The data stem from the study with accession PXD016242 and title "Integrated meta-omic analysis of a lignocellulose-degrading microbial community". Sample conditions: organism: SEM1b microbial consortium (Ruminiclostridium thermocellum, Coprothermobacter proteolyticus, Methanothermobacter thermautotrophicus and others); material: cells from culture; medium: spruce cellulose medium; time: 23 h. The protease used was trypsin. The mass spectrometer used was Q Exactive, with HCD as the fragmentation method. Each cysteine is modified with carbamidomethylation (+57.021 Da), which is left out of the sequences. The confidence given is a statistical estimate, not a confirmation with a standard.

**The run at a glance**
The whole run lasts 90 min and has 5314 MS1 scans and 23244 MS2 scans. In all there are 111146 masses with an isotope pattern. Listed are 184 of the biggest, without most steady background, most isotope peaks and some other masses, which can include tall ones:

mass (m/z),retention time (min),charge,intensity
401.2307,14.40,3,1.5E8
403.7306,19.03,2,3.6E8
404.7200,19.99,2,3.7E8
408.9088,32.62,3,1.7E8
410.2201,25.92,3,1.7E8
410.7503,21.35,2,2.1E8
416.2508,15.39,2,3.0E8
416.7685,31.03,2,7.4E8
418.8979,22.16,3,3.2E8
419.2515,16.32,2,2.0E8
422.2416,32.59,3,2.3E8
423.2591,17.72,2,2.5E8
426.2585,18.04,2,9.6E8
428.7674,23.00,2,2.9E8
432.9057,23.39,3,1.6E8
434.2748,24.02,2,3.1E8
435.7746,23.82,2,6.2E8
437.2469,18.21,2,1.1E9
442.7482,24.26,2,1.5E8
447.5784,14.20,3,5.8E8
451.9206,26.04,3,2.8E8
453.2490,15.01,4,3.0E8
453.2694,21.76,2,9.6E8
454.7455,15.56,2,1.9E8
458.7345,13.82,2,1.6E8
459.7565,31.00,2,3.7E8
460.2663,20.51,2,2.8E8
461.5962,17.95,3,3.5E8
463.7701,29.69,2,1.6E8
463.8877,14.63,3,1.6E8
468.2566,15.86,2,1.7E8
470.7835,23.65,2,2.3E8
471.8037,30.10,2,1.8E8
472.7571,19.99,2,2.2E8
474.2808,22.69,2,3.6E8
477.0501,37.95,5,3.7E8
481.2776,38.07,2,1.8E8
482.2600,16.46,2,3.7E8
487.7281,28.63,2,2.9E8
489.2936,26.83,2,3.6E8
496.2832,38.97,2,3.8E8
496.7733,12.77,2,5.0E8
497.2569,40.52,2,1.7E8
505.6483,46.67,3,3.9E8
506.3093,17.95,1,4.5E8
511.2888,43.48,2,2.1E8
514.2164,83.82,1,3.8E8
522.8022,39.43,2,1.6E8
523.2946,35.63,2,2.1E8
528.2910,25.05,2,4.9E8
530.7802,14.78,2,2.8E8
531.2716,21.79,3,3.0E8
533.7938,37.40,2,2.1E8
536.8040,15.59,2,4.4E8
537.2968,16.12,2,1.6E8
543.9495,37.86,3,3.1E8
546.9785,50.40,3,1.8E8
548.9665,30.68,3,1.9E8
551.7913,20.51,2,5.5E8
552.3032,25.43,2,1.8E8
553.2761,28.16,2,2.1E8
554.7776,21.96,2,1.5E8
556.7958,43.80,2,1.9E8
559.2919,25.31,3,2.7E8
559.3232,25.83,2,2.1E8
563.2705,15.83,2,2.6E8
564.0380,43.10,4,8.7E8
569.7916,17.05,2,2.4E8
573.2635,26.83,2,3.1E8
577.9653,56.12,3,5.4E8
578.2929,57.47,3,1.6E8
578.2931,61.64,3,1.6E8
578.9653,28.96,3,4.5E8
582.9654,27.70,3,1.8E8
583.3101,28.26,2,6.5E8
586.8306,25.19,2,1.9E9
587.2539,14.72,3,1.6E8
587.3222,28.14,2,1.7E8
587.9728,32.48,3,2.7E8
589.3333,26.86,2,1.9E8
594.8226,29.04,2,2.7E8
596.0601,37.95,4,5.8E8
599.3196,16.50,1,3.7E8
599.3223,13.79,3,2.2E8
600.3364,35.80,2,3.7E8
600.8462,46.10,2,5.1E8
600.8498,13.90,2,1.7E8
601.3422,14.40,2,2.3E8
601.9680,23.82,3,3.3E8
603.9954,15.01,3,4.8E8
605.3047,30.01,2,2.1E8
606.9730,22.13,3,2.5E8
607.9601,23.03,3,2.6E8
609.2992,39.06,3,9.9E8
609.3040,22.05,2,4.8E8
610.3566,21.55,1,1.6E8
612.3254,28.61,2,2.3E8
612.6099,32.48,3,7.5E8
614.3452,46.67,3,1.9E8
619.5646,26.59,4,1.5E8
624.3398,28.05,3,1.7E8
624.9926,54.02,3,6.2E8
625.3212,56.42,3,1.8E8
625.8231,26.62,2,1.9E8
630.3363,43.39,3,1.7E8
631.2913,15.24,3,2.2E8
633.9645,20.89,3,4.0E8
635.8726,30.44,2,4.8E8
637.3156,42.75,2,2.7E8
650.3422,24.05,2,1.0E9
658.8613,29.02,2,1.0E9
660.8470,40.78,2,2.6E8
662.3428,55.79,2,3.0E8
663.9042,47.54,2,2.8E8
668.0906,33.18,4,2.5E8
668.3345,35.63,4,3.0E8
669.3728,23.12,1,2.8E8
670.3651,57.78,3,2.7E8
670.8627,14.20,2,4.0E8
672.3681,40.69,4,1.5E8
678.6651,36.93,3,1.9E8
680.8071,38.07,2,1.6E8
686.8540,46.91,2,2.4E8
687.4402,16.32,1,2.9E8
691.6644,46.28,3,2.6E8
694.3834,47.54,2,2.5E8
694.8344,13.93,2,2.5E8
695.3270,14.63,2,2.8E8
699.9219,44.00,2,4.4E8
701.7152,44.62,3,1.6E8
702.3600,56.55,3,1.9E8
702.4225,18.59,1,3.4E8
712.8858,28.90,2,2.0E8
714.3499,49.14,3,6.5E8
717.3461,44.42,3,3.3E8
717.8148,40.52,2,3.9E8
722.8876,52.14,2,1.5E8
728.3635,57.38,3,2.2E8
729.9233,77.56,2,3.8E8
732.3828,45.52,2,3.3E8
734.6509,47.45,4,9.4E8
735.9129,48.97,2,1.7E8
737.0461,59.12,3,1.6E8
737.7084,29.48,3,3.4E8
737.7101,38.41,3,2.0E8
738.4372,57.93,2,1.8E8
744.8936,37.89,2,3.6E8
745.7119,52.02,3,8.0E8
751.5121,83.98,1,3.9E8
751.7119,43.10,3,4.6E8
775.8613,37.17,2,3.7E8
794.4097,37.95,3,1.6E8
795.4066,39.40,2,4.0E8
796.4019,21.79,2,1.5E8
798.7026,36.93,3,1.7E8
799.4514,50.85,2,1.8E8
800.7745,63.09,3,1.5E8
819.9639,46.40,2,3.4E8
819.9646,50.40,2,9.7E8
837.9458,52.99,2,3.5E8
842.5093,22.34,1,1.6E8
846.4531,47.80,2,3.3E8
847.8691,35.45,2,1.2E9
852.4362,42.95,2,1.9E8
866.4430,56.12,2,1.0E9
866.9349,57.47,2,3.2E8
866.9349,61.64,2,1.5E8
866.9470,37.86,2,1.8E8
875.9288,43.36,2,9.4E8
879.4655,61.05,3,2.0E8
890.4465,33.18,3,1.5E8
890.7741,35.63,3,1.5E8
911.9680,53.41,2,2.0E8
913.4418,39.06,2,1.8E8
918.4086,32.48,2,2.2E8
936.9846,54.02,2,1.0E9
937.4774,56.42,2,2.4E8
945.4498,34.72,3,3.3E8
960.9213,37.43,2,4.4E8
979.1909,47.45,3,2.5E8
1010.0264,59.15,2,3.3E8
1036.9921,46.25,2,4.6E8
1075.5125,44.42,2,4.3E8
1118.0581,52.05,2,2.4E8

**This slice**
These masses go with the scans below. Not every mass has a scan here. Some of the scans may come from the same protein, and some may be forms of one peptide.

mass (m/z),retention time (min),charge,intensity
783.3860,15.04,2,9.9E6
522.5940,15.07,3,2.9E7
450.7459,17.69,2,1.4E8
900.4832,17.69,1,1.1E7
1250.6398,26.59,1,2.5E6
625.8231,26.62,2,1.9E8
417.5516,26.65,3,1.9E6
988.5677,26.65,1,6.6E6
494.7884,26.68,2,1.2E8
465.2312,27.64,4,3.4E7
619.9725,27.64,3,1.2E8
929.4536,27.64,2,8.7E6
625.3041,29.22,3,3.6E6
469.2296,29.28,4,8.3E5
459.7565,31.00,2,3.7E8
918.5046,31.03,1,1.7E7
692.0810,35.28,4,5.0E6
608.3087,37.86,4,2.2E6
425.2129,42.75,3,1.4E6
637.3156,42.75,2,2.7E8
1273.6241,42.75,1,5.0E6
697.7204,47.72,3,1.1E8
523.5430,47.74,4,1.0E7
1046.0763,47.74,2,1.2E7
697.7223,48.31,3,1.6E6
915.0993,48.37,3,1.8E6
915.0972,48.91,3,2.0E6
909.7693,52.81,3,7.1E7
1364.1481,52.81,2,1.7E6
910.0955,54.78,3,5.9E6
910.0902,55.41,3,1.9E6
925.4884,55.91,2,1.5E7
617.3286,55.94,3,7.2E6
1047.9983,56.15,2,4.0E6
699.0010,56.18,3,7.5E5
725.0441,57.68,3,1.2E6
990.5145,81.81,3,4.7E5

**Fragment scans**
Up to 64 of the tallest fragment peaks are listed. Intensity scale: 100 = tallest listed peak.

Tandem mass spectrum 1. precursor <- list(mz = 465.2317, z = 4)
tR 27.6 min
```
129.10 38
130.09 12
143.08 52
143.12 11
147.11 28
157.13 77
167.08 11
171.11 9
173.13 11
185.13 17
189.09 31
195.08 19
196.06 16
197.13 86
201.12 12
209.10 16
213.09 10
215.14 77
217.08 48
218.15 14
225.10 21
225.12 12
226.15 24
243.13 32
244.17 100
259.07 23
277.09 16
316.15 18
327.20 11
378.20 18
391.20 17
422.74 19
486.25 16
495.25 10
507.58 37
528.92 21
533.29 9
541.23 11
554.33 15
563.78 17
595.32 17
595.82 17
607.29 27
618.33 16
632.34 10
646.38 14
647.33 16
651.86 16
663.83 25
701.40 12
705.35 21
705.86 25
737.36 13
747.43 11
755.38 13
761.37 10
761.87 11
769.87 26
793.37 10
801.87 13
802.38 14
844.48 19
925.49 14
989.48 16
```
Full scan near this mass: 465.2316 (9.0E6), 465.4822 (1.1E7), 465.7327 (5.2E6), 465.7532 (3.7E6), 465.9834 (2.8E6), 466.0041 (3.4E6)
Interpretation: AAIEM[Oxidation]LSHSFHNLM[Oxidation]PK
Probability correct: 0.99
Other contenders: none close
Assignments: y1 at 147.11, y2 at 244.17, y3 at 391.20, y5 at 618.33, y6 at 755.38, y6^2+ at 378.20, y8 at 989.48, y8^2+ at 495.25, y9^2+ at 563.78, y10^2+ at 607.29, y11^2+ at 663.83, y12^2+ at 737.36, y13^2+ at 801.87, b2 at 143.08, y1-H2O at 129.10, y1-NH3 at 130.09, y2-H2O at 226.15, y3-CH4SO at 327.20, y5-CH4SO at 554.33, y8-CH4SO at 925.49, y8-H2O^2+ at 486.25, y12-CH4SO^2+ at 705.35, y13-CH4SO^2+ at 769.87, y13-NH3^2+ at 793.37, y12-CH4SO^2+ 13C at 705.86, y13^2+ 13C at 802.38
Apparently also in the isolation window: ELSEVIHAHPTLSEVAK, charge 4, m/z 465.75; its peaks: y2 at 218.15, b2 at 243.13, y5 at 533.29, y6 at 646.38, y7 at 747.43, y8 at 844.48

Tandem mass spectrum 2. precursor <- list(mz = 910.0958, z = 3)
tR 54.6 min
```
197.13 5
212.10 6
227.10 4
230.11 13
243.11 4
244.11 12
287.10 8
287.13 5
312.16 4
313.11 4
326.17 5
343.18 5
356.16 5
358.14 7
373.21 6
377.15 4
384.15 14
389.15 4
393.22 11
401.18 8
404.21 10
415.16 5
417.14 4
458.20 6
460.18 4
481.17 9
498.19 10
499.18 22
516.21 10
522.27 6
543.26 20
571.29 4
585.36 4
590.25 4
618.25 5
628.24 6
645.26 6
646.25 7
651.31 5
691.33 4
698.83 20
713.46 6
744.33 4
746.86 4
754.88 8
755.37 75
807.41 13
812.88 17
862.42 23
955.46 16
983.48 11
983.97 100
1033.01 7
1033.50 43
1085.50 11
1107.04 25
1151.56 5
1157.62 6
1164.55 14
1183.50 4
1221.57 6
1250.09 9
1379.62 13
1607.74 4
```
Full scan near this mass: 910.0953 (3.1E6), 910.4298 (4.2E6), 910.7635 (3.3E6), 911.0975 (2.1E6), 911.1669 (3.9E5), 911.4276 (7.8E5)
Interpretation: TGAGNDFVGWVDLPVN[Deamidated]YDREEFAR
Probability correct: 0.99
Other contenders: none close
Assignments: y3 at 393.22, y4 at 522.27, y5 at 651.31, y6 at 807.41, y6^2+ at 404.21, y8 at 1085.50, y8^2+ at 543.26, y11^2+ at 698.83, y12^2+ at 755.37, y13^2+ at 812.88, y14^2+ at 862.42, y15^2+ at 955.46, y16^2+ at 983.97, y17^2+ at 1033.50, y18^2+ at 1107.04, y19^2+ at 1164.55, y20^2+ at 1221.57, y21^2+ at 1250.09, b3 at 230.11, b4 at 287.13, b5 at 401.18, b6 at 516.21, y9-NH3 at 1183.50, y11-NH3 at 1379.62, y12-NH3^2+ at 746.86, y13-NH3 at 1607.74, b3-H2O at 212.10, b5-NH3 at 384.15, b6-H2O at 498.19, b6-NH3 at 499.18, b7-H2O at 645.26, b7-NH3 at 646.25, b8-H2O at 744.33, internal PV at 197.13, internal AGN at 243.11, internal GW at 244.11, internal GND at 287.10, internal PVN[Deamidated] at 312.16, internal DLP at 326.17, internal VGW at 343.18, internal AGND at 358.14, internal NDF at 377.15, internal GWVD at 458.20, internal PVN[Deamidated]YD at 590.25

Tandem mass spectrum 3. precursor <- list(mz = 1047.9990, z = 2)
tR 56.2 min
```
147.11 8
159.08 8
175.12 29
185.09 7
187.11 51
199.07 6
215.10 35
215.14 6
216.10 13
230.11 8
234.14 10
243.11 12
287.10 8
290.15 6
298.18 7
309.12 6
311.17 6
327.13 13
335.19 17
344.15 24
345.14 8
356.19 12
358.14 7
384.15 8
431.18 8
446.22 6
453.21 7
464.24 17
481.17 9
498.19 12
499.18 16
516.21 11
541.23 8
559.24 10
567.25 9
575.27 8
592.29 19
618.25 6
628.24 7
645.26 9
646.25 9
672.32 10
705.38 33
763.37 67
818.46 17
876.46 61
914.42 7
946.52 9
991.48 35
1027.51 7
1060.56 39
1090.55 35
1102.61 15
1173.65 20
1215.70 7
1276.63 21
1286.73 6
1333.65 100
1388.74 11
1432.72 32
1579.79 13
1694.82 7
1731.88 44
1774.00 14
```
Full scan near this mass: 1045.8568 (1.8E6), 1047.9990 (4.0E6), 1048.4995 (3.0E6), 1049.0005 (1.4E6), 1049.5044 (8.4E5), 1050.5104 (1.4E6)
Interpretation: TGAGNDFVGWVDLPVNYDR
Probability correct: 0.99
Other contenders: none close
Assignments: y1 at 175.12, y2 at 290.15, y3 at 453.21, y4 at 567.25, y6 at 763.37, y7 at 876.46, y8 at 991.48, y9 at 1090.55, y10 at 1276.63, y11 at 1333.65, y12 at 1432.72, y13 at 1579.79, y14 at 1694.82, b2 at 159.08, b3 at 230.11, b6 at 516.21, b5-NH3 at 384.15, b6-H2O at 498.19, b6-NH3 at 499.18, b7-H2O at 645.26, b7-NH3 at 646.25, internal VD-CO at 187.11, internal VD at 215.10, internal AGN at 243.11, internal GND at 287.10, internal PVN at 311.17, internal AGND at 358.14

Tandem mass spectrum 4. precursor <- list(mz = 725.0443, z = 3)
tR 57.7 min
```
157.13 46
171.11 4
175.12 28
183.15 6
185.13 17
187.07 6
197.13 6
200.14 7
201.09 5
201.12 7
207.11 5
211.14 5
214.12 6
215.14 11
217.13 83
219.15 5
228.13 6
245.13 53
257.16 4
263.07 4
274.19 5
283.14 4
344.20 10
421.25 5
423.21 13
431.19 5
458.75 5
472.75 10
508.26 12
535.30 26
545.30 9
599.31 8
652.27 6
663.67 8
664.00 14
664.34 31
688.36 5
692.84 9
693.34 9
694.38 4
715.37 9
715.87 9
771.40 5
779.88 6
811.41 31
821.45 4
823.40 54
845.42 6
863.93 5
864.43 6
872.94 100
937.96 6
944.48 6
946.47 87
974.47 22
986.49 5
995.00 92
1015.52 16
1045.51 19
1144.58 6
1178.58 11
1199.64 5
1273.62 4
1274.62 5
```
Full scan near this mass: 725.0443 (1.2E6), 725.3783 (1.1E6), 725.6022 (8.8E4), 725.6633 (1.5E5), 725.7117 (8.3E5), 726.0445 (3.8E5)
Interpretation: ALPFVSEREVAYFENFVR
Probability correct: 0.99
Other contenders: none close
Assignments: y1 at 175.12, y2 at 274.19, y3 at 421.25, y4 at 535.30, y5 at 664.34, y6 at 811.41, y7 at 974.47, y8 at 1045.51, y9 at 1144.58, y10 at 1273.62, y11^2+ at 715.37, y12^2+ at 779.88, y13^2+ at 823.40, y14^2+ at 872.94, y15^2+ at 946.47, y16^2+ at 995.00, y16^3+ at 663.67, b2 at 185.13, b11 at 1199.64, y2-NH3 at 257.16, y14-H2O^2+ at 863.93, y14-NH3^2+ at 864.43, y15-NH3^2+ at 937.96, y16-NH3^2+ at 986.49, a2 at 157.13, internal VA at 171.11, internal LP-CO at 183.15, internal LP at 211.14, internal PF-CO at 217.13, internal PF at 245.13, internal PFV at 344.20, y16^3+ 13C at 664.00, y11^2+ 13C at 715.87, y10 13C at 1274.62

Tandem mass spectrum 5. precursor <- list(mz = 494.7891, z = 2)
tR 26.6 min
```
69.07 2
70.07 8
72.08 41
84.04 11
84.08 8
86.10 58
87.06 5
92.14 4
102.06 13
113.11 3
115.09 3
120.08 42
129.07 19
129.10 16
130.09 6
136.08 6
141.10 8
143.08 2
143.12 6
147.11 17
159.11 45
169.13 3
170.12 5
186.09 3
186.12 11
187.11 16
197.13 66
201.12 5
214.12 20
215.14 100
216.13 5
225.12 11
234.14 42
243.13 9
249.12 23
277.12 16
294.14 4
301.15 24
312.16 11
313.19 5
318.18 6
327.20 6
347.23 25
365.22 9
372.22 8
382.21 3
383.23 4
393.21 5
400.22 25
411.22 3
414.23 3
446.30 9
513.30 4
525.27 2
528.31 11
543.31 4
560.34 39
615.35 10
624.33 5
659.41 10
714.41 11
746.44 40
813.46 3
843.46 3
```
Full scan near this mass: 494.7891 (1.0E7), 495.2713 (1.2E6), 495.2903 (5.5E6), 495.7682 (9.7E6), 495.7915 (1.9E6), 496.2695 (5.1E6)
Interpretation: EISVNVISK
Probability correct: 0.99
Other contenders: none close
Assignments: y1 at 147.11, y2 at 234.14, y3 at 347.23, y4 at 446.30, y5 at 560.34, y6 at 659.41, y7 at 746.44, b2 at 243.13, y1-H2O at 129.10, y1-NH3 at 130.09, y2-H2O at 216.13, y5-NH3 at 543.31, b2-H2O at 225.12, b3-H2O at 312.16, b4-H2O at 411.22, b5-H2O at 525.27, b6-H2O at 624.33, a1 at 102.06, a2 at 215.14, internal SV-CO at 159.11, internal VN-CO at 186.12, internal SV at 187.11, internal IS at 201.12, internal VN at 214.12, internal SVN at 301.15, internal VNV at 313.19, internal NVI at 327.20, internal SVNV at 400.22, internal ISVN at 414.23, immonium V at 72.08, immonium E-H2O at 84.04, immonium K-NH3 at 84.08, immonium L/I at 86.10, immonium N at 87.06
Apparently also in the isolation window: FEVSPLGNK, charge 2, m/z 495.77; its peaks: b2 at 277.12, y3 at 318.18, y5 at 528.31, y6 at 615.35, y7 at 714.41, y8 at 843.46

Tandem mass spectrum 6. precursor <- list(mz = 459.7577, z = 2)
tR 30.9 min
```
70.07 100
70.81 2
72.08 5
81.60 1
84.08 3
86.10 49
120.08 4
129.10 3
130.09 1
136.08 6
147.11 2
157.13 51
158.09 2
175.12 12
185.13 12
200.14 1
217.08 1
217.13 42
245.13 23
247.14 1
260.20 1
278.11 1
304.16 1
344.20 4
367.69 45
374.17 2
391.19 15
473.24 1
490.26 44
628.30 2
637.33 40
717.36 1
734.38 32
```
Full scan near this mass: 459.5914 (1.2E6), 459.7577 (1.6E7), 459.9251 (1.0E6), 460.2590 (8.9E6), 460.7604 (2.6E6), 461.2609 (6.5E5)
Against scan 4, this peptide measures about 1254.61 Da lighter. Recurring here: that scan's b2 and y1. Moved by the same mass, divided by the ion's charge: that scan's y16^2+ to 367.69 (y6^2+ here).
Interpretation: ALPFVSER
Probability correct: 0.99
Other contenders: none close
Assignments: y1 at 175.12, y2 at 304.16, y3 at 391.19, y4 at 490.26, y5 at 637.33, y6 at 734.38, y6^2+ at 367.69, b2 at 185.13, y1-NH3 at 158.09, y3-NH3 at 374.17, y4-NH3 at 473.24, y6-NH3 at 717.36, a2 at 157.13, internal SE at 217.08, internal PF-CO at 217.13, internal PF at 245.13, internal FV at 247.14, internal PFV at 344.20, immonium P at 70.07, immonium V at 72.08, immonium L/I at 86.10, immonium F at 120.08

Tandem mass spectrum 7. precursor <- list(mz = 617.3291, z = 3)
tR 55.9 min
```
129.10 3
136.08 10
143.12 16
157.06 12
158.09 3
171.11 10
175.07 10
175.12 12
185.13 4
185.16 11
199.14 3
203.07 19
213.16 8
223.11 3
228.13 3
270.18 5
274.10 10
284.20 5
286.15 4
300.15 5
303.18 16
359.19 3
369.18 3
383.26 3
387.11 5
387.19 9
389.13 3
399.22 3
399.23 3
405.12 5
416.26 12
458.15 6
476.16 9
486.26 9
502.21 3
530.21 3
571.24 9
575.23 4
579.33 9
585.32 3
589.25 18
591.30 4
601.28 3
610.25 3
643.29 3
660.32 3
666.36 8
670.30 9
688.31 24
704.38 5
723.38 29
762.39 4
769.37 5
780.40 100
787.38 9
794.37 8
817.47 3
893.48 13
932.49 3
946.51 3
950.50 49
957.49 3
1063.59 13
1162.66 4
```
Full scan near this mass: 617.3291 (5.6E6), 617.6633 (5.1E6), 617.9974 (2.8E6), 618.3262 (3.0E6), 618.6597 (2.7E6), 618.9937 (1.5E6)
Interpretation: SDSDALVVIGIGGSYLGAR
Probability correct: 0.99
Other contenders: none close
Assignments: y1 at 175.12, y3 at 303.18, y4 at 416.26, y5 at 579.33, y6 at 666.36, y7 at 723.38, y8 at 780.40, y9 at 893.48, y10 at 950.50, y11 at 1063.59, y12 at 1162.66, b2 at 203.07, b4 at 405.12, b5 at 476.16, b6 at 589.25, b7 at 688.31, b8 at 787.38, b10 at 957.49, y1-NH3 at 158.09, y3-NH3 at 286.15, y4-NH3 at 399.23, y8-H2O at 762.39, y10-H2O at 932.49, b4-H2O at 387.11, b5-H2O at 458.15, b6-H2O at 571.24, b7-H2O at 670.30, b8-H2O at 769.37, a2 at 175.07, a7 at 660.32, internal IG-CO at 143.12, internal IG at 171.11, internal AL at 185.13, internal LV-CO at 185.16, internal VV at 199.14, internal LV at 213.16, internal GIG at 228.13, internal VIG at 270.18, internal SDA at 274.10, internal ALV at 284.20, internal DAL at 300.15, internal ALVV at 383.26, internal SDAL at 387.19, internal DSDA at 389.13, internal DALV at 399.22, immonium Y at 136.08
Apparently also in the isolation window: EEHVDIAIEILDESIK, charge 3, m/z 618.33; its peaks: y5 at 591.30, b5 at 610.25, y6 at 704.38, b7 at 794.37, y7 at 817.47, y8 at 946.51

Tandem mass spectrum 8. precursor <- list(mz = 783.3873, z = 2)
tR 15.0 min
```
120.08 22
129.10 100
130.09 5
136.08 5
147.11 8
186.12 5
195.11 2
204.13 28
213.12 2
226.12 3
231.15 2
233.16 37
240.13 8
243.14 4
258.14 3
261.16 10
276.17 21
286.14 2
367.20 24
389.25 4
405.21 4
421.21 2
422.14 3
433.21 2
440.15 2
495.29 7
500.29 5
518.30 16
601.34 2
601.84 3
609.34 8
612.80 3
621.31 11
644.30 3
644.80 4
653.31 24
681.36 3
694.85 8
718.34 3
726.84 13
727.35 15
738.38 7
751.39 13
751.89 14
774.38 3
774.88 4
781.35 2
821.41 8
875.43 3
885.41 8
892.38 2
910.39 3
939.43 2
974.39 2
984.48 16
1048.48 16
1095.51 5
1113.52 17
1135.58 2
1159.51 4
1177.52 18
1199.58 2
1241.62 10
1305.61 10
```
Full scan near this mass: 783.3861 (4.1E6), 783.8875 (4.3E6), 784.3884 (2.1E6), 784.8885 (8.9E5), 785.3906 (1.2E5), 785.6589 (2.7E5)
Interpretation: IFKEYM[Oxidation]ENKYGK
Probability correct: 0.99
Other contenders: none close
Assignments: y1 at 147.11, y2 at 204.13, y3 at 367.20, y4 at 495.29, y5 at 609.34, y6 at 738.38, y7 at 885.41, y8 at 1048.48, y9 at 1177.52, y10 at 1305.61, y10^2+ at 653.31, y11^2+ at 726.84, b2 at 261.16, b3 at 389.25, b4 at 518.30, b5 at 681.36, b9 at 1199.58, y1-H2O at 129.10, y1-NH3 at 130.09, y2-H2O at 186.12, y7-CH4SO at 821.41, y8-CH4SO at 984.48, y9-CH4SO at 1113.52, y9-H2O at 1159.51, y10-CH4SO at 1241.62, y10-CH4SO^2+ at 621.31, y10-H2O^2+ at 644.30, y10-NH3^2+ at 644.80, y11-CH4SO^2+ at 694.85, y11-NH3^2+ at 718.34, b4-H2O at 500.29, b7-H2O at 939.43, b9-CH4SO at 1135.58, a2 at 233.16, precursor-CH4SO^2+ at 751.39, precursor-H2O^2+ at 774.38, precursor-NH3^2+ at 774.88, internal KE-H2O at 240.13, internal NK at 243.14, internal KE at 258.14, internal FK at 276.17, internal FKE at 405.21, internal KEY at 421.21, internal EYM[Oxidation]-H2O at 422.14, internal EYM[Oxidation] at 440.15, immonium F at 120.08, immonium Y at 136.08, y11^2+ 13C at 727.35, precursor-CH4SO^2+ 13C at 751.89

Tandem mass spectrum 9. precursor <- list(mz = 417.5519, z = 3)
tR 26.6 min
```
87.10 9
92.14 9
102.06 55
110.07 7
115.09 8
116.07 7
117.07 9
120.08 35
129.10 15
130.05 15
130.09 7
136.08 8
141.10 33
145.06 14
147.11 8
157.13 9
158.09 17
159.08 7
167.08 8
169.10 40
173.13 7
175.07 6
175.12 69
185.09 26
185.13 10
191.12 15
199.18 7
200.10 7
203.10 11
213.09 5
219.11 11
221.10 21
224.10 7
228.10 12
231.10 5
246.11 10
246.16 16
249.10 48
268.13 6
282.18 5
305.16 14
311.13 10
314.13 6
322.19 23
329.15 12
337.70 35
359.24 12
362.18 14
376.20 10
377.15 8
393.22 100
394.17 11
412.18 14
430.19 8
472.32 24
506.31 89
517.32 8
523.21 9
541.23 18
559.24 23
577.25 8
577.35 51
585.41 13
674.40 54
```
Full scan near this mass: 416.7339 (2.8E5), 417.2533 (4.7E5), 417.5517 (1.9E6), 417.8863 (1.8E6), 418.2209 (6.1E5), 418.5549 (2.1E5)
Interpretation: SGTTTEPAIAFR
Probability correct: 0.99
Other contenders: none close
Assignments: y1 at 175.12, y2 at 322.19, y3 at 393.22, y4 at 506.31, y5 at 577.35, y6 at 674.40, y6^2+ at 337.70, b2 at 145.06, b3 at 246.11, b6 at 577.25, y1-NH3 at 158.09, y2-NH3 at 305.16, y3-NH3 at 376.20, b3-H2O at 228.10, b4-H2O at 329.15, b5-H2O at 430.19, b6-H2O at 559.24, a2 at 117.07, internal PA-CO at 141.10, internal AI-CO at 157.13, internal GT at 159.08, internal PA at 169.10, internal TT-H2O at 185.09, internal AI at 185.13, internal AF-CO at 191.12, internal TT at 203.10, internal TE-H2O at 213.09, internal AF at 219.11, internal TE at 231.10, internal PAI at 282.18, immonium E at 102.06, immonium F at 120.08

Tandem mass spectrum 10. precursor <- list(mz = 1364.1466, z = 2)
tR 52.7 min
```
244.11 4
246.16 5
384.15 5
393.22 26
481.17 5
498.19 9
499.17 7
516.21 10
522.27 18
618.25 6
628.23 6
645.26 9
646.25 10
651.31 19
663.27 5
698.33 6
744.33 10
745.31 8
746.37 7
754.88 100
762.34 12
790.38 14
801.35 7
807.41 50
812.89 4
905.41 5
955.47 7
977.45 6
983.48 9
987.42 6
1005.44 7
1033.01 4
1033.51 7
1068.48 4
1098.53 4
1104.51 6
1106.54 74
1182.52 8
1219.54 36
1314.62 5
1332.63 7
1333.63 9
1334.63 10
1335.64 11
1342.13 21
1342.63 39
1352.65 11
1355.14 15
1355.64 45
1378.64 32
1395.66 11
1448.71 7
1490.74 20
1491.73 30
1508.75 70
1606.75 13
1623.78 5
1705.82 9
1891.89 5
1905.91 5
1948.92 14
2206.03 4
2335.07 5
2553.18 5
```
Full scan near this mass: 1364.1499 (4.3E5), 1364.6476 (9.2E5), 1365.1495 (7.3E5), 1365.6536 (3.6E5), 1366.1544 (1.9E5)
Against scan 2, the neutral mass is about 0.99 Da lighter. The peaks in common include that scan's b6, y3, y4, y5 and y6. Moved by the same mass, divided by the ion's charge: scan 2's y12^2+ to 754.88, y16^2+ to 983.48, y17^2+ to 1033.01, y18^2+ to 1106.54.
Interpretation: TGAGNDFVGWVDLPVNYDREEFAR
Probability correct: 0.99
Other contenders: none close
Assignments: y2 at 246.16, y3 at 393.22, y4 at 522.27, y5 at 651.31, y6 at 807.41, y11 at 1395.66, y12 at 1508.75, y12^2+ at 754.88, y13 at 1623.78, y16^2+ at 983.48, y17^2+ at 1033.01, y18^2+ at 1106.54, b6 at 516.21, b7 at 663.27, b8 at 762.34, b10 at 1005.44, b11 at 1104.51, b12 at 1219.54, b13 at 1332.63, b20 at 2206.03, b21 at 2335.07, b23 at 2553.18, y6-NH3 at 790.38, y7-NH3 at 905.41, y8-NH3 at 1068.48, y9-NH3 at 1182.52, y11-NH3 at 1378.64, y12-H2O at 1490.74, y12-NH3 at 1491.73, y13-NH3 at 1606.75, y14-NH3 at 1705.82, y15-NH3 at 1891.89, y16-NH3 at 1948.92, b5-NH3 at 384.15, b6-H2O at 498.19, b6-NH3 at 499.17, b7-H2O at 645.26, b7-NH3 at 646.25, b8-H2O at 744.33, b8-NH3 at 745.31, b9-H2O at 801.35, b13-H2O at 1314.62, a10 at 977.45, precursor-H2O^2+ at 1355.14, precursor-NH3^2+ at 1355.64, internal GW at 244.11, y17^2+ 13C at 1033.51, b13 13C at 1333.63, b13 13C2 at 1334.63, b13 13C3 at 1335.64

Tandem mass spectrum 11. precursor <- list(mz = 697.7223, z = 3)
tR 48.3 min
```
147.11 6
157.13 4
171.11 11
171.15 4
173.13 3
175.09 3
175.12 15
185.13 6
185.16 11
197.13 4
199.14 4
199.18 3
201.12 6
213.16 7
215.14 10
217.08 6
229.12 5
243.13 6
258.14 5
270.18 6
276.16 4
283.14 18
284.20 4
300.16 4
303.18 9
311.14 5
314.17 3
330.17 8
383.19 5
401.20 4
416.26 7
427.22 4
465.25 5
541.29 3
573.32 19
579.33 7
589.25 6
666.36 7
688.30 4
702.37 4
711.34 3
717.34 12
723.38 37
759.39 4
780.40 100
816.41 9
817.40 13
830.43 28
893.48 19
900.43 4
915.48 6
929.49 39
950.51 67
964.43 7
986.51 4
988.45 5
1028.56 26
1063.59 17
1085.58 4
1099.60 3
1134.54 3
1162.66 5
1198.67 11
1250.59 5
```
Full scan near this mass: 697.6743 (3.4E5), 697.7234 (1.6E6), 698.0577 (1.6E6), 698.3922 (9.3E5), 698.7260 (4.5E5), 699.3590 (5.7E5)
Compared with scan 7, this peptide measures about 241.18 Da heavier. The peaks in common include that scan's y5, y6, y7, y8, y9, y10, y11 and y12. Moved by the same mass: that scan's b5 to 717.34 (b7 here), b6 to 830.43 (b8 here), b7 to 929.49 (b9 here), b8 to 1028.56 (b10 here), b10 to 1198.67 (b12 here).
Interpretation: IKSDSDALVVIGIGGSYLGAR
Probability correct: 0.99
Other contenders: none close
Assignments: y1 at 175.12, y3 at 303.18, y4 at 416.26, y5 at 579.33, y6 at 666.36, y7 at 723.38, y8 at 780.40, y9 at 893.48, y10 at 950.51, y11 at 1063.59, y12 at 1162.66, b7 at 717.34, b8 at 830.43, b9 at 929.49, b9^2+ at 465.25, b10 at 1028.56, b12 at 1198.67, y12-NH3^2+ at 573.32, b4-NH3 at 427.22, internal AL-CO at 157.13, internal IG at 171.11, internal VV-CO at 171.15, internal AL at 185.13, internal LV-CO at 185.16, internal VV at 199.14, internal LV at 213.16, internal VIG at 270.18, internal ALV at 284.20, internal DAL at 300.16

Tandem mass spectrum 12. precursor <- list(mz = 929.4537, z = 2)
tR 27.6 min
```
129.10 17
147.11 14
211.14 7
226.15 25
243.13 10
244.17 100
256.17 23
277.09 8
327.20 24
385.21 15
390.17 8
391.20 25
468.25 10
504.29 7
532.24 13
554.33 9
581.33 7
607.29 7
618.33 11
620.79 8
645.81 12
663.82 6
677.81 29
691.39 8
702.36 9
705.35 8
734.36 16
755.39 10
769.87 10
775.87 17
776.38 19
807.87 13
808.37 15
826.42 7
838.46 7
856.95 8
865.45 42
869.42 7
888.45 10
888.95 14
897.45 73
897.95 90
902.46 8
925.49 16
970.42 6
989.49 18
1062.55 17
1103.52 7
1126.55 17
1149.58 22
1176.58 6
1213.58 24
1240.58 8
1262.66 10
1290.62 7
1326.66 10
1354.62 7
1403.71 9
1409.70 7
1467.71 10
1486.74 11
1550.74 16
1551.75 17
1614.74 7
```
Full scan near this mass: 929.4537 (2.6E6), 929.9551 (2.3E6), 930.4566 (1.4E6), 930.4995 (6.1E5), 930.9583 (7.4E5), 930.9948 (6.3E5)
The same neutral mass as scan 1, in a different charge state and at about the same time. The peaks in common include scan 1's y1, y2, y3, y5, y6, y8 and y10^2+.
Interpretation: AAIEM[Oxidation]LSHSFHNLM[Oxidation]PK
Probability correct: 0.99
Other contenders: none close
Assignments: y1 at 147.11, y2 at 244.17, y3 at 391.20, y4 at 504.29, y5 at 618.33, y6 at 755.39, y7 at 902.46, y8 at 989.49, y9 at 1126.55, y10 at 1213.58, y10^2+ at 607.29, y11 at 1326.66, b3 at 256.17, b4 at 385.21, b5 at 532.24, b8 at 869.42, b10 at 1103.52, b11 at 1240.58, b11^2+ at 620.79, b12 at 1354.62, b12^2+ at 677.81, b13 at 1467.71, b13^2+ at 734.36, b14 at 1614.74, b14^2+ at 807.87, y1-H2O at 129.10, y2-H2O at 226.15, y3-CH4SO at 327.20, y5-CH4SO at 554.33, y6-CH4SO at 691.39, y7-CH4SO at 838.46, y8-CH4SO at 925.49, y9-CH4SO at 1062.55, y10-CH4SO at 1149.58, y11-CH4SO at 1262.66, y12-CH4SO at 1409.70, b5-CH4SO at 468.25, b6-CH4SO at 581.33, b11-CH4SO at 1176.58, b12-CH4SO at 1290.62, b13-CH4SO at 1403.71, b14-CH4SO at 1550.74, precursor-CH4SO^2+ at 897.45, internal IEM[Oxidation] at 390.17, b14^2+ 13C at 808.37, precursor-CH4SO^2+ 13C at 897.95, b14-CH4SO 13C at 1551.75

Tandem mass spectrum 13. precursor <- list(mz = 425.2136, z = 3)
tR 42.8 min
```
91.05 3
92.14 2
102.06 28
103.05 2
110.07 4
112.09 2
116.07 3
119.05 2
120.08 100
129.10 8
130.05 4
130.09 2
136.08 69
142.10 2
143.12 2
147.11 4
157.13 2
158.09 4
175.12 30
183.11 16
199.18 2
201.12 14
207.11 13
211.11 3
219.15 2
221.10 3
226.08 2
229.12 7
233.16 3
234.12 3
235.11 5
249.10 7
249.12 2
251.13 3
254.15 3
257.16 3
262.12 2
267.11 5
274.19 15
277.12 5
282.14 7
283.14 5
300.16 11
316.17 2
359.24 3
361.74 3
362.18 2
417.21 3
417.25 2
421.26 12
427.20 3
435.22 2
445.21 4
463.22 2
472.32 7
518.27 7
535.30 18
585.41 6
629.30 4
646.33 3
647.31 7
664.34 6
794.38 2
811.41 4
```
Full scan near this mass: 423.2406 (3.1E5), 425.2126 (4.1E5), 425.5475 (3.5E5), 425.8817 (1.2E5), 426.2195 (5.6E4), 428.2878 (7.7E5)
Compared with scan 4, this peptide measures about 899.49 Da lighter. The peaks in common include that scan's y1, y2, y3, y4, y5 and y6. Shifted by that mass: scan 4's b11 to 300.16 (b3 here).
Interpretation: EVAYFENFVR
Probability correct: 0.99
Other contenders: none close
Assignments: y1 at 175.12, y2 at 274.19, y3 at 421.26, y4 at 535.30, y5 at 664.34, y6 at 811.41, b2 at 229.12, b3 at 300.16, b4 at 463.22, y1-NH3 at 158.09, y2-NH3 at 257.16, y4-NH3 at 518.27, y5-H2O at 646.33, y5-NH3 at 647.31, y6-NH3 at 794.38, b2-H2O at 211.11, b3-H2O at 282.14, b4-H2O at 445.21, a1 at 102.06, a2 at 201.12, a4 at 435.22, internal AY-CO at 207.11, internal NF-CO at 234.12, internal AY at 235.11, internal FE-CO at 249.12, internal NF at 262.12, internal FE at 277.12, immonium R-NH3 at 112.09, immonium F at 120.08, immonium Y at 136.08

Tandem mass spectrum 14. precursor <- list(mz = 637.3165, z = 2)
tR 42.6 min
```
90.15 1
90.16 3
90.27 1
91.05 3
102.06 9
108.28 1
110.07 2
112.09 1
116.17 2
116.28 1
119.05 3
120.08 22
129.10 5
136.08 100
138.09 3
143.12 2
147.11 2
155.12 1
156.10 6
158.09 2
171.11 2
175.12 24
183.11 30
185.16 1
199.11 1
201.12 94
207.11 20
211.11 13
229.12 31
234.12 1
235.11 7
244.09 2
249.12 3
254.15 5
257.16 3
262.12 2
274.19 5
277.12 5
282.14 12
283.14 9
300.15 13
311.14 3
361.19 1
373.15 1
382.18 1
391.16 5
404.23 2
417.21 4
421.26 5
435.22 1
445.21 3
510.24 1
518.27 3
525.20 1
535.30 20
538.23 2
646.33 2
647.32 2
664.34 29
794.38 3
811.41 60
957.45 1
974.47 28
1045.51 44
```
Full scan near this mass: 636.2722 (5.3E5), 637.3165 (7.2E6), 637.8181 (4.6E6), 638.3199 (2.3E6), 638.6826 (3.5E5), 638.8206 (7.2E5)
Same neutral mass as scan 13, at another charge and at about the same time. Recurring here: scan 13's b2, b3, y1, y2, y3, y4, y5 and y6.
Interpretation: EVAYFENFVR
Probability correct: 0.99
Other contenders: none close
Assignments: y1 at 175.12, y2 at 274.19, y3 at 421.26, y4 at 535.30, y5 at 664.34, y6 at 811.41, y7 at 974.47, y8 at 1045.51, b2 at 229.12, b3 at 300.15, y1-NH3 at 158.09, y2-NH3 at 257.16, y3-NH3 at 404.23, y4-NH3 at 518.27, y5-H2O at 646.33, y5-NH3 at 647.32, y6-NH3 at 794.38, y7-NH3 at 957.45, b2-H2O at 211.11, b3-H2O at 282.14, b4-H2O at 445.21, a1 at 102.06, a2 at 201.12, internal VA-CO at 143.12, internal VA at 171.11, internal AY-CO at 207.11, internal NF-CO at 234.12, internal AY at 235.11, internal EN at 244.09, internal FE-CO at 249.12, internal NF at 262.12, internal FE at 277.12, internal YF-CO at 283.14, internal YF at 311.14, internal NFV at 361.19, internal FEN-H2O at 373.15, internal AYF at 382.18, internal FEN at 391.16, internal FENF at 538.23, immonium R-NH3 at 112.09, immonium F at 120.08, immonium Y at 136.08

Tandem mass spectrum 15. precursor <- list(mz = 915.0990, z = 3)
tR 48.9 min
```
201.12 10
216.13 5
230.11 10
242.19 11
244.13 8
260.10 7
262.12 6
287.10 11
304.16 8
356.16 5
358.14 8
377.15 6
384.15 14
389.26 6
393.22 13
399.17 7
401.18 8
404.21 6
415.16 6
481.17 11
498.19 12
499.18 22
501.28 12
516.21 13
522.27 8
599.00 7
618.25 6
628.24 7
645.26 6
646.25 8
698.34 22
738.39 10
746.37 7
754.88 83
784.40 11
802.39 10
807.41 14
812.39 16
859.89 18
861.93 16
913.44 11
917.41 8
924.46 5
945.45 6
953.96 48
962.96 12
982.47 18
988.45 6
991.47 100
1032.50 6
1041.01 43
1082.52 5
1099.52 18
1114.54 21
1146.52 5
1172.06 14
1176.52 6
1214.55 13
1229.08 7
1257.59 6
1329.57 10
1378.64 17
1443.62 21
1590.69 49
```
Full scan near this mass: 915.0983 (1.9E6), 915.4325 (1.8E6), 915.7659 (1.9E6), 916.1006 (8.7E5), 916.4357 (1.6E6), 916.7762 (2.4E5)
Compared with scan 10, the neutral mass is about 16.00 Da heavier. The peaks in common include scan 10's b6, y3, y4, y6 and y12^2+. Moved by the same mass, divided by the ion's charge: that scan's y16^2+ to 991.47, y17^2+ to 1041.01, y18^2+ to 1114.54.
Interpretation: TGAGNDFVGW[Oxidation]VDLPVNYDREEFAR
Probability correct: 0.90
Other contenders: none close
Assignments: y3 at 393.22, y4 at 522.27, y6 at 807.41, y6^2+ at 404.21, y11^2+ at 698.34, y12^2+ at 754.88, y13^2+ at 812.39, y14^2+ at 861.93, y15^2+ at 962.96, y16^2+ at 991.47, y17^2+ at 1041.01, y18^2+ at 1114.54, y19^2+ at 1172.06, y20^2+ at 1229.08, y21^2+ at 1257.59, b3 at 230.11, b5 at 401.18, b6 at 516.21, y11-NH3 at 1378.64, y12-NH3^2+ at 746.37, y15-H2O^2+ at 953.96, y16-H2O^2+ at 982.47, y17-NH3^2+ at 1032.50, b5-NH3 at 384.15, b6-H2O at 498.19, b6-NH3 at 499.18, b7-H2O at 645.26, b7-NH3 at 646.25, internal GW[Oxidation] at 260.10, internal GND at 287.10, internal FVG at 304.16, internal AGND at 358.14, internal NDF at 377.15

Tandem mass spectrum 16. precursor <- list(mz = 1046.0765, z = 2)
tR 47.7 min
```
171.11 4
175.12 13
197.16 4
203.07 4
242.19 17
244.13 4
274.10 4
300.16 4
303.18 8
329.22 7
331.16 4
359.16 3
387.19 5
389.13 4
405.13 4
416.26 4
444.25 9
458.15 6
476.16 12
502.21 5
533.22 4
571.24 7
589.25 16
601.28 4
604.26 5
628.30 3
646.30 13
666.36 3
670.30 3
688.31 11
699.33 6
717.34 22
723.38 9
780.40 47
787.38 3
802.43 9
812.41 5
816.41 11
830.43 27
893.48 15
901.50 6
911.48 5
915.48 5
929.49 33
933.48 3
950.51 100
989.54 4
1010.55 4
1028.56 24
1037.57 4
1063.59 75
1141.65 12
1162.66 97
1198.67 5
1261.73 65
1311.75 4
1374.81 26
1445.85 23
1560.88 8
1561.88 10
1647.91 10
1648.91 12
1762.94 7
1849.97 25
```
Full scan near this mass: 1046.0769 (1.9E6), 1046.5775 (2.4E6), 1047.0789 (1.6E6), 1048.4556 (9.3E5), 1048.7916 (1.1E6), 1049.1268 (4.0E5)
Same neutral mass as scan 11, at another charge. Shared peaks include that scan's y4, y6, y7, y8, y9, y10, y11 and y12.
Interpretation: IKSDSDALVVIGIGGSYLGAR
Probability correct: 0.99
Other contenders: none close
Assignments: y1 at 175.12, y3 at 303.18, y4 at 416.26, y6 at 666.36, y7 at 723.38, y8 at 780.40, y9 at 893.48, y10 at 950.51, y11 at 1063.59, y12 at 1162.66, y13 at 1261.73, y14 at 1374.81, y15 at 1445.85, y16 at 1560.88, y17 at 1647.91, y18 at 1762.94, y19 at 1849.97, y20^2+ at 989.54, b2 at 242.19, b3 at 329.22, b4 at 444.25, b6 at 646.30, b7 at 717.34, b8 at 830.43, b9 at 929.49, b10 at 1028.56, b11 at 1141.65, b12 at 1198.67, b13 at 1311.75, y10-NH3 at 933.48, b6-H2O at 628.30, b7-H2O at 699.33, b8-H2O at 812.41, b9-H2O at 911.48, b10-H2O at 1010.55, a8 at 802.43, a9 at 901.50, precursor-NH3^2+ at 1037.57, internal IG at 171.11, internal SD at 203.07, internal SDA at 274.10, internal DAL at 300.16, internal KSD at 331.16, internal SDAL at 387.19, internal DSDA at 389.13, internal SDSD at 405.13, y16 13C at 1561.88, y17 13C at 1648.91

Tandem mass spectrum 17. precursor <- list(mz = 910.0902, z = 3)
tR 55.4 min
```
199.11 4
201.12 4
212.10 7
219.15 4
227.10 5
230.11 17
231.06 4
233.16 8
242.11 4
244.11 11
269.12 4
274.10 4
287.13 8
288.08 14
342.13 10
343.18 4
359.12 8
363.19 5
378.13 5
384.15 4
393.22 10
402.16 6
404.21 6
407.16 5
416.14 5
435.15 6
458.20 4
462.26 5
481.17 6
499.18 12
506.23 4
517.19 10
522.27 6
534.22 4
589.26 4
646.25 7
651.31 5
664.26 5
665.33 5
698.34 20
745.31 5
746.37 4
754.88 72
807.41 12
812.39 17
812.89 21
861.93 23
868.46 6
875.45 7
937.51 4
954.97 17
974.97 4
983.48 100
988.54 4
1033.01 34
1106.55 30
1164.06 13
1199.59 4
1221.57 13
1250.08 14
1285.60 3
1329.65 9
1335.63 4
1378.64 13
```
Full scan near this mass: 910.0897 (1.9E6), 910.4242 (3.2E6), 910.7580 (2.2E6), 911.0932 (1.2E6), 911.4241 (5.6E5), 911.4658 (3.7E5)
Same precursor as scan 2. A modification may sit on another residue here, which would move the fragments between the two sites. The peaks in common include scan 2's b4, y3, y4, y5, y6, y6^2+, y20^2+ and y21^2+.
Interpretation: TGAGN[Deamidated]DFVGWVDLPVNYDREEFAR
Probability correct: 0.99
Other contenders: none close
Assignments: y3 at 393.22, y4 at 522.27, y5 at 651.31, y6 at 807.41, y6^2+ at 404.21, y11^2+ at 698.34, y12^2+ at 754.88, y13^2+ at 812.39, y14^2+ at 861.93, y15^2+ at 954.97, y16^2+ at 983.48, y17^2+ at 1033.01, y18^2+ at 1106.55, y19^2+ at 1164.06, y20^2+ at 1221.57, y21^2+ at 1250.08, y22^2+ at 1285.60, b3 at 230.11, b4 at 287.13, b5 at 402.16, b6 at 517.19, b7 at 664.26, y11-NH3 at 1378.64, y16-NH3^2+ at 974.97, b3-H2O at 212.10, b4-H2O at 269.12, b5-H2O at 384.15, b6-H2O at 499.18, b7-H2O at 646.25, b8-H2O at 745.31, internal N[Deamidated]D at 231.06, internal GW at 244.11, internal GN[Deamidated]D at 288.08, internal VGW at 343.18, internal AGN[Deamidated]D at 359.12, internal N[Deamidated]DF at 378.13, internal GN[Deamidated]DF at 435.15, internal GWVD at 458.20, internal PVNYD at 589.26, y13^2+ 13C at 812.89

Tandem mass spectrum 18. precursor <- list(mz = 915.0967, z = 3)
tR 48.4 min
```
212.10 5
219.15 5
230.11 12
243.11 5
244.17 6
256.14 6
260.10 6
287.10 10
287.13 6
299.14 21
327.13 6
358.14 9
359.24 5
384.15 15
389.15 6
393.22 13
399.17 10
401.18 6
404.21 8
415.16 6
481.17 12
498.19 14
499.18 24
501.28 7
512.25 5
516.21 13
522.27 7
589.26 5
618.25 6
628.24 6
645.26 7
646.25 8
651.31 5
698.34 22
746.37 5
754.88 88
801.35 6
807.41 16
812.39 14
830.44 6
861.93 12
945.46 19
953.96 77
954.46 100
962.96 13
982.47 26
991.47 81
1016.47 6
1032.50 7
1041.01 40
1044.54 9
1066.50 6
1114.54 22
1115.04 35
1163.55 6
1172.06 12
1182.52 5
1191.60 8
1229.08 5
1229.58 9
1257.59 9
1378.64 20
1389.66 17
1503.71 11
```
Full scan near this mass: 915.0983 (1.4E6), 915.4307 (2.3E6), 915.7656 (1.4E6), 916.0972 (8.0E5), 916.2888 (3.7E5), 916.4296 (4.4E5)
Same precursor as scan 15. The peaks in common include that scan's y14^2+, y15^2+, y16^2+, y17^2+, y18^2+, y19^2+, y20^2+ and y21^2+.
Interpretation: TGAGNDFVGW[Oxidation]VDLPVNYDREEFAR
Probability correct: 0.90
Other contenders: none close
Assignments: y3 at 393.22, y4 at 522.27, y5 at 651.31, y6 at 807.41, y6^2+ at 404.21, y11^2+ at 698.34, y12^2+ at 754.88, y13^2+ at 812.39, y14^2+ at 861.93, y15^2+ at 962.96, y16^2+ at 991.47, y17^2+ at 1041.01, y18^2+ at 1114.54, y19^2+ at 1172.06, y20^2+ at 1229.08, y21^2+ at 1257.59, b3 at 230.11, b4 at 287.13, b5 at 401.18, b6 at 516.21, y9-NH3 at 1182.52, y11-NH3 at 1378.64, y12-NH3^2+ at 746.37, y15-H2O^2+ at 953.96, y16-H2O^2+ at 982.47, y17-NH3^2+ at 1032.50, y19-NH3^2+ at 1163.55, b3-H2O at 212.10, b5-NH3 at 384.15, b6-H2O at 498.19, b6-NH3 at 499.18, b7-H2O at 645.26, b7-NH3 at 646.25, b9-H2O at 801.35, internal AGN at 243.11, internal GW[Oxidation] at 260.10, internal GND at 287.10, internal AGND at 358.14, internal PVNYD at 589.26, y15-H2O^2+ 13C at 954.46, y18^2+ 13C at 1115.04, y20^2+ 13C at 1229.58

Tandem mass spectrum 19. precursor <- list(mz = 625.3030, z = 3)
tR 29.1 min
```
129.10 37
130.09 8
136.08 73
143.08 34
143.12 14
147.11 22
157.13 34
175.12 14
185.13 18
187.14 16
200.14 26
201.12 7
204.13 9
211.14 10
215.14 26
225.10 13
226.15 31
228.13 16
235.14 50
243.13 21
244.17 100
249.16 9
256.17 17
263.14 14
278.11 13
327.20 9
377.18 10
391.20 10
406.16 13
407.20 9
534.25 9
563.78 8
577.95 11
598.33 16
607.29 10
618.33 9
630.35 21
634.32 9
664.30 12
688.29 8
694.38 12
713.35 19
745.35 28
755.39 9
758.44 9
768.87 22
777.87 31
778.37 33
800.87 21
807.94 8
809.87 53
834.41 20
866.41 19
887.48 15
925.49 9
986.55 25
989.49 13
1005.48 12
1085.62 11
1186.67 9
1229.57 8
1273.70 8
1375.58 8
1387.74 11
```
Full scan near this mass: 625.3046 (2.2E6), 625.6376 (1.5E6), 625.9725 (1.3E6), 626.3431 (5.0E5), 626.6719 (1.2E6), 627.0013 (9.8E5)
Against scan 1, the neutral mass is about 15.99 Da heavier. The peaks in common include scan 1's y1, y2, y3, y5, y6, y8, y9^2+ and y10^2+. Shifted by that mass, divided by the ion's charge: that scan's y12^2+ to 745.35, y13^2+ to 809.87.
Interpretation: AAIEM[Dioxidation]LSHSFHNLM[Oxidation]PK
Probability correct: 0.90
Other contenders: none close
Assignments: y1 at 147.11, y2 at 244.17, y3 at 391.20, y5 at 618.33, y6 at 755.39, y8 at 989.49, y9^2+ at 563.78, y10^2+ at 607.29, y12^2+ at 745.35, y13^2+ at 809.87, y14^2+ at 866.41, y14^3+ at 577.95, b2 at 143.08, b3 at 256.17, y1-H2O at 129.10, y1-NH3 at 130.09, y2-H2O at 226.15, y3-CH4SO at 327.20, y8-CH4SO at 925.49, y12-CH4SO^2+ at 713.35, y13-CH4SO^2+ at 777.87, y13-H2O^2+ at 800.87, y14-CH4SO^2+ at 834.41, internal IEM[Dioxidation] at 406.16, y13-CH4SO^2+ 13C at 778.37

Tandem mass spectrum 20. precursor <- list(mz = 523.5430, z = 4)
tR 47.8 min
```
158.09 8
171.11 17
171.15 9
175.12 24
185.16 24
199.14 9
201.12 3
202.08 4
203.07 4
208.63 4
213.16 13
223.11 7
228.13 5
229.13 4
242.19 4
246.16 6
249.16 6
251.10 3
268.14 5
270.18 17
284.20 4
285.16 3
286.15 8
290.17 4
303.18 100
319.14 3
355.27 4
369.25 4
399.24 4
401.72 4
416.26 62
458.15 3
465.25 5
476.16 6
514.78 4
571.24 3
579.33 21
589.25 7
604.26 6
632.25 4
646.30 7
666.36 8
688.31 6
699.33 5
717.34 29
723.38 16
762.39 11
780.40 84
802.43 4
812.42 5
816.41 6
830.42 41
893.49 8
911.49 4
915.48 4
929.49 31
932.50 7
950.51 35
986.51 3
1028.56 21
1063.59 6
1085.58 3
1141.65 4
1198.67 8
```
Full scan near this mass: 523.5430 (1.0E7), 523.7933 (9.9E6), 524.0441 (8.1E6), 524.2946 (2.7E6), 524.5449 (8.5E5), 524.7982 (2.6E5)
The same neutral mass as scan 11, at another charge. The peaks in common include that scan's y4, y5, y6, y7, y8, y9, y10 and y11.
Interpretation: IKSDSDALVVIGIGGSYLGAR
Probability correct: 0.99
Other contenders: none close
Assignments: y1 at 175.12, y2 at 246.16, y3 at 303.18, y4 at 416.26, y4^2+ at 208.63, y5 at 579.33, y5^2+ at 290.17, y6 at 666.36, y7 at 723.38, y8 at 780.40, y9 at 893.49, y10 at 950.51, y11 at 1063.59, b2 at 242.19, b6 at 646.30, b7 at 717.34, b8 at 830.42, b9 at 929.49, b9^2+ at 465.25, b10 at 1028.56, b10^2+ at 514.78, b11 at 1141.65, b12 at 1198.67, y1-NH3 at 158.09, y2-NH3 at 229.13, y3-NH3 at 286.15, y4-NH3 at 399.24, y8-H2O at 762.39, y10-H2O at 932.50, b7-H2O at 699.33, b8-H2O at 812.42, b9-H2O at 911.49, a8 at 802.43, internal IG at 171.11, internal VV-CO at 171.15, internal LV-CO at 185.16, internal VV at 199.14, internal GGS at 202.08, internal SD at 203.07, internal LV at 213.16, internal SY-CO at 223.11, internal GIG at 228.13, internal SY at 251.10, internal VIG at 270.18, internal ALV at 284.20, internal GIGG at 285.16, internal VVIG at 369.25

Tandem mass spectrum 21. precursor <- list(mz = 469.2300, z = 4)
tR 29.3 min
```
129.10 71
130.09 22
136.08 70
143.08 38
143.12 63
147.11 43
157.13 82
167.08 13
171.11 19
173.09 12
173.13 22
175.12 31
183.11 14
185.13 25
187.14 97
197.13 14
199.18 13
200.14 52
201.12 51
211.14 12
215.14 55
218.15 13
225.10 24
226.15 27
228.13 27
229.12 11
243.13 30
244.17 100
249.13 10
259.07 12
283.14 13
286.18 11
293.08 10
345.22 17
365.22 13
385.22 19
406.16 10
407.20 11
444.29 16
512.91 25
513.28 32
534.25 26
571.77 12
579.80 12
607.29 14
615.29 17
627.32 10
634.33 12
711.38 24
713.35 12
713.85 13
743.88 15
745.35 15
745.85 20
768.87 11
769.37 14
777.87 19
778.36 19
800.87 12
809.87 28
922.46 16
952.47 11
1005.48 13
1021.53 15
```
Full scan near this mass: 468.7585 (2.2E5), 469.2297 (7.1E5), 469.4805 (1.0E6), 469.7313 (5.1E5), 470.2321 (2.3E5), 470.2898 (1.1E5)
The same neutral mass as scan 19, in a different charge state and at about the same time. A modification may sit on another residue here, which would move the fragments between the two sites. The peaks in common include scan 19's b2, y1, y2, y12^2+ and y13^2+.
Interpretation: AAIEM[Oxidation]LSHSFHNLM[Dioxidation]PK
Probability correct: 0.90
Other contenders: none close
Assignments: y1 at 147.11, y2 at 244.17, y3 at 407.20, y5 at 634.33, y8 at 1005.48, y9^2+ at 571.77, y10^2+ at 615.29, y12^2+ at 745.35, y13^2+ at 809.87, b2 at 143.08, y1-H2O at 129.10, y1-NH3 at 130.09, y2-H2O at 226.15, y12-CH4SO^2+ at 713.35, y13-CH4SO^2+ at 777.87, y13-H2O^2+ at 800.87, b6-H2O at 627.32, y12-CH4SO^2+ 13C at 713.85, y12^2+ 13C at 745.85

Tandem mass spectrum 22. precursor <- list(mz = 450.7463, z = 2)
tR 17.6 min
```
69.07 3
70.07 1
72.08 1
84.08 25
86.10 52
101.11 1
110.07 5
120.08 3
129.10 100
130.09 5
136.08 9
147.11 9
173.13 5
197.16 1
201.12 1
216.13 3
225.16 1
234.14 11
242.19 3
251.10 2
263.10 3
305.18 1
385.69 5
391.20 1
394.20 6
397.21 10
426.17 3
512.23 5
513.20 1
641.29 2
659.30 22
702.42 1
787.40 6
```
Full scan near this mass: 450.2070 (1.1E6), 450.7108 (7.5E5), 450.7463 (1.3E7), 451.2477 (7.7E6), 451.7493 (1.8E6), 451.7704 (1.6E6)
Interpretation: IKFDYSK
Probability correct: 0.99
Other contenders: none close
Assignments: y1 at 147.11, y2 at 234.14, y3 at 397.21, y4 at 512.23, y5 at 659.30, y6 at 787.40, y6^2+ at 394.20, b2 at 242.19, y1-H2O at 129.10, y1-NH3 at 130.09, y2-H2O at 216.13, y5-H2O at 641.29, y6-NH3^2+ at 385.69, b2-NH3 at 225.16, internal YS at 251.10, internal FD at 263.10, internal KFD at 391.20, internal FDY at 426.17, internal FDYS at 513.20, immonium K-NH3 at 84.08, immonium L/I at 86.10, immonium K at 101.11, immonium F at 120.08, immonium Y at 136.08

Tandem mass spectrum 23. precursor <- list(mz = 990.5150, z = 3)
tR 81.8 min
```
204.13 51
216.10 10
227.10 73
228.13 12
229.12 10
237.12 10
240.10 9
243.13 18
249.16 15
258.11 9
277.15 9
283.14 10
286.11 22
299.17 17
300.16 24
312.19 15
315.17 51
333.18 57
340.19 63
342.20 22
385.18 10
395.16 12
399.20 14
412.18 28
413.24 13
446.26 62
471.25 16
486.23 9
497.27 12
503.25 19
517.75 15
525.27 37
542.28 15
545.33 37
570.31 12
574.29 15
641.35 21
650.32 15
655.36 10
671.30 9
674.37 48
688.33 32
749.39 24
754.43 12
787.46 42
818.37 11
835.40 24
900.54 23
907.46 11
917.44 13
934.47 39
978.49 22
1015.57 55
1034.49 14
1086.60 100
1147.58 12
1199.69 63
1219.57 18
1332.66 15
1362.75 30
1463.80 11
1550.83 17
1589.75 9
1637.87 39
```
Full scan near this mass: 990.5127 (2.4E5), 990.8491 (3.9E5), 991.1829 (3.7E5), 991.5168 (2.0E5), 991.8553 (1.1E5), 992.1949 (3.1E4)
Interpretation: NAPEIYFVGNNISSTYIADLLEVIEGK
Probability correct: 0.99
Other contenders: none close
Assignments: y2 at 204.13, y3 at 333.18, y4 at 446.26, y5 at 545.33, y6 at 674.37, y7 at 787.46, y8 at 900.54, y9 at 1015.57, y10 at 1086.60, y11 at 1199.69, y12 at 1362.75, y13 at 1463.80, y14 at 1550.83, y15 at 1637.87, b3 at 283.14, b4 at 412.18, b5 at 525.27, b6 at 688.33, b7 at 835.40, b8 at 934.47, b11 at 1219.57, b12 at 1332.66, y3-H2O at 315.17, b4-NH3 at 395.16, b6-NH3 at 671.30, b7-NH3 at 818.37, b8-NH3 at 917.44, b15-H2O at 1589.75, a5 at 497.27, internal PE at 227.10, internal NI at 228.13, internal DL at 229.12, internal EI at 243.13, internal IY-CO at 249.16, internal IY at 277.15, internal GNN at 286.11, internal IAD at 300.16, internal PEI at 340.19, internal DLL at 342.20, internal VGNN at 385.18, internal GNNI at 399.20, internal IADL at 413.24, internal DLLE at 471.25, internal PEIY at 503.25, internal PEIYF at 650.32, internal PEIYFV at 749.39

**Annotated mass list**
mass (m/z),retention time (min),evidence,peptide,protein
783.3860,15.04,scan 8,IFKEYM[Oxidation]ENKYGK,pgi
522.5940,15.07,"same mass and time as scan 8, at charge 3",IFKEYM[Oxidation]ENKYGK,pgi
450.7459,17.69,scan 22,IKFDYSK,pgi
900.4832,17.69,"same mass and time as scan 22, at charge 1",IKFDYSK,pgi
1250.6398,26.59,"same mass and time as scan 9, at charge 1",SGTTTEPAIAFR,pgi
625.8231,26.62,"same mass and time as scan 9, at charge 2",SGTTTEPAIAFR,pgi
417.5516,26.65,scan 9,SGTTTEPAIAFR,pgi
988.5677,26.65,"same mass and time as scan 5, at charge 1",EISVNVISK,pgi
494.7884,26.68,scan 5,EISVNVISK,pgi
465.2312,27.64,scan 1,AAIEM[Oxidation]LSHSFHNLM[Oxidation]PK,pgi
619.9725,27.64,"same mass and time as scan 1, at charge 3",AAIEM[Oxidation]LSHSFHNLM[Oxidation]PK,pgi
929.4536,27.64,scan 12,AAIEM[Oxidation]LSHSFHNLM[Oxidation]PK,pgi
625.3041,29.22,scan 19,AAIEM[Dioxidation]LSHSFHNLM[Oxidation]PK,pgi
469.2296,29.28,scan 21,AAIEM[Oxidation]LSHSFHNLM[Dioxidation]PK,pgi
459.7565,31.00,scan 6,ALPFVSER,pgi
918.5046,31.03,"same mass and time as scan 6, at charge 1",ALPFVSER,pgi
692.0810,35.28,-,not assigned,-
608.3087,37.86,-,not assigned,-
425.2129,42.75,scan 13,EVAYFENFVR,pgi
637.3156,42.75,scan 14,EVAYFENFVR,pgi
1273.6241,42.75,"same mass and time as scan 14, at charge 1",EVAYFENFVR,pgi
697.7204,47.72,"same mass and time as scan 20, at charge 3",IKSDSDALVVIGIGGSYLGAR,pgi
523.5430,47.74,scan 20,IKSDSDALVVIGIGGSYLGAR,pgi
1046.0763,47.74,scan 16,IKSDSDALVVIGIGGSYLGAR,pgi
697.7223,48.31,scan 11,IKSDSDALVVIGIGGSYLGAR,pgi
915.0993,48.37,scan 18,TGAGNDFVGW[Oxidation]VDLPVNYDREEFAR,pgi
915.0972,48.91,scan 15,TGAGNDFVGW[Oxidation]VDLPVNYDREEFAR,pgi
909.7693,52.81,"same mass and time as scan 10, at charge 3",TGAGNDFVGWVDLPVNYDREEFAR,pgi
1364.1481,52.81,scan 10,TGAGNDFVGWVDLPVNYDREEFAR,pgi
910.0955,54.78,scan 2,TGAGNDFVGWVDLPVN[Deamidated]YDREEFAR,pgi
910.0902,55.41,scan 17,TGAGN[Deamidated]DFVGWVDLPVNYDREEFAR,pgi
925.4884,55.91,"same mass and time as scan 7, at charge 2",SDSDALVVIGIGGSYLGAR,pgi
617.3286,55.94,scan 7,SDSDALVVIGIGGSYLGAR,pgi
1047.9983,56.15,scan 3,TGAGNDFVGWVDLPVNYDR,pgi
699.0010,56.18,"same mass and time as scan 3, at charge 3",TGAGNDFVGWVDLPVNYDR,pgi
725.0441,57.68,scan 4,ALPFVSEREVAYFENFVR,pgi
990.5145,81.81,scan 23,NAPEIYFVGNNISSTYIADLLEVIEGK,pgi

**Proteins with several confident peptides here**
- Scans 1, 2, 3, 4, 5, 6, 7, 8, 9, 10, 11, 12, 13, 14, 15, 16, 17, 18, 19, 20, 21, 22 and 23: 13 peptides of Glucose-6-phosphate isomerase (pgi, A3DBX9, Acetivibrio thermocellus). These scans cover residues 4-28, 38-61, 69-105 and 109-168 of its 448 residues.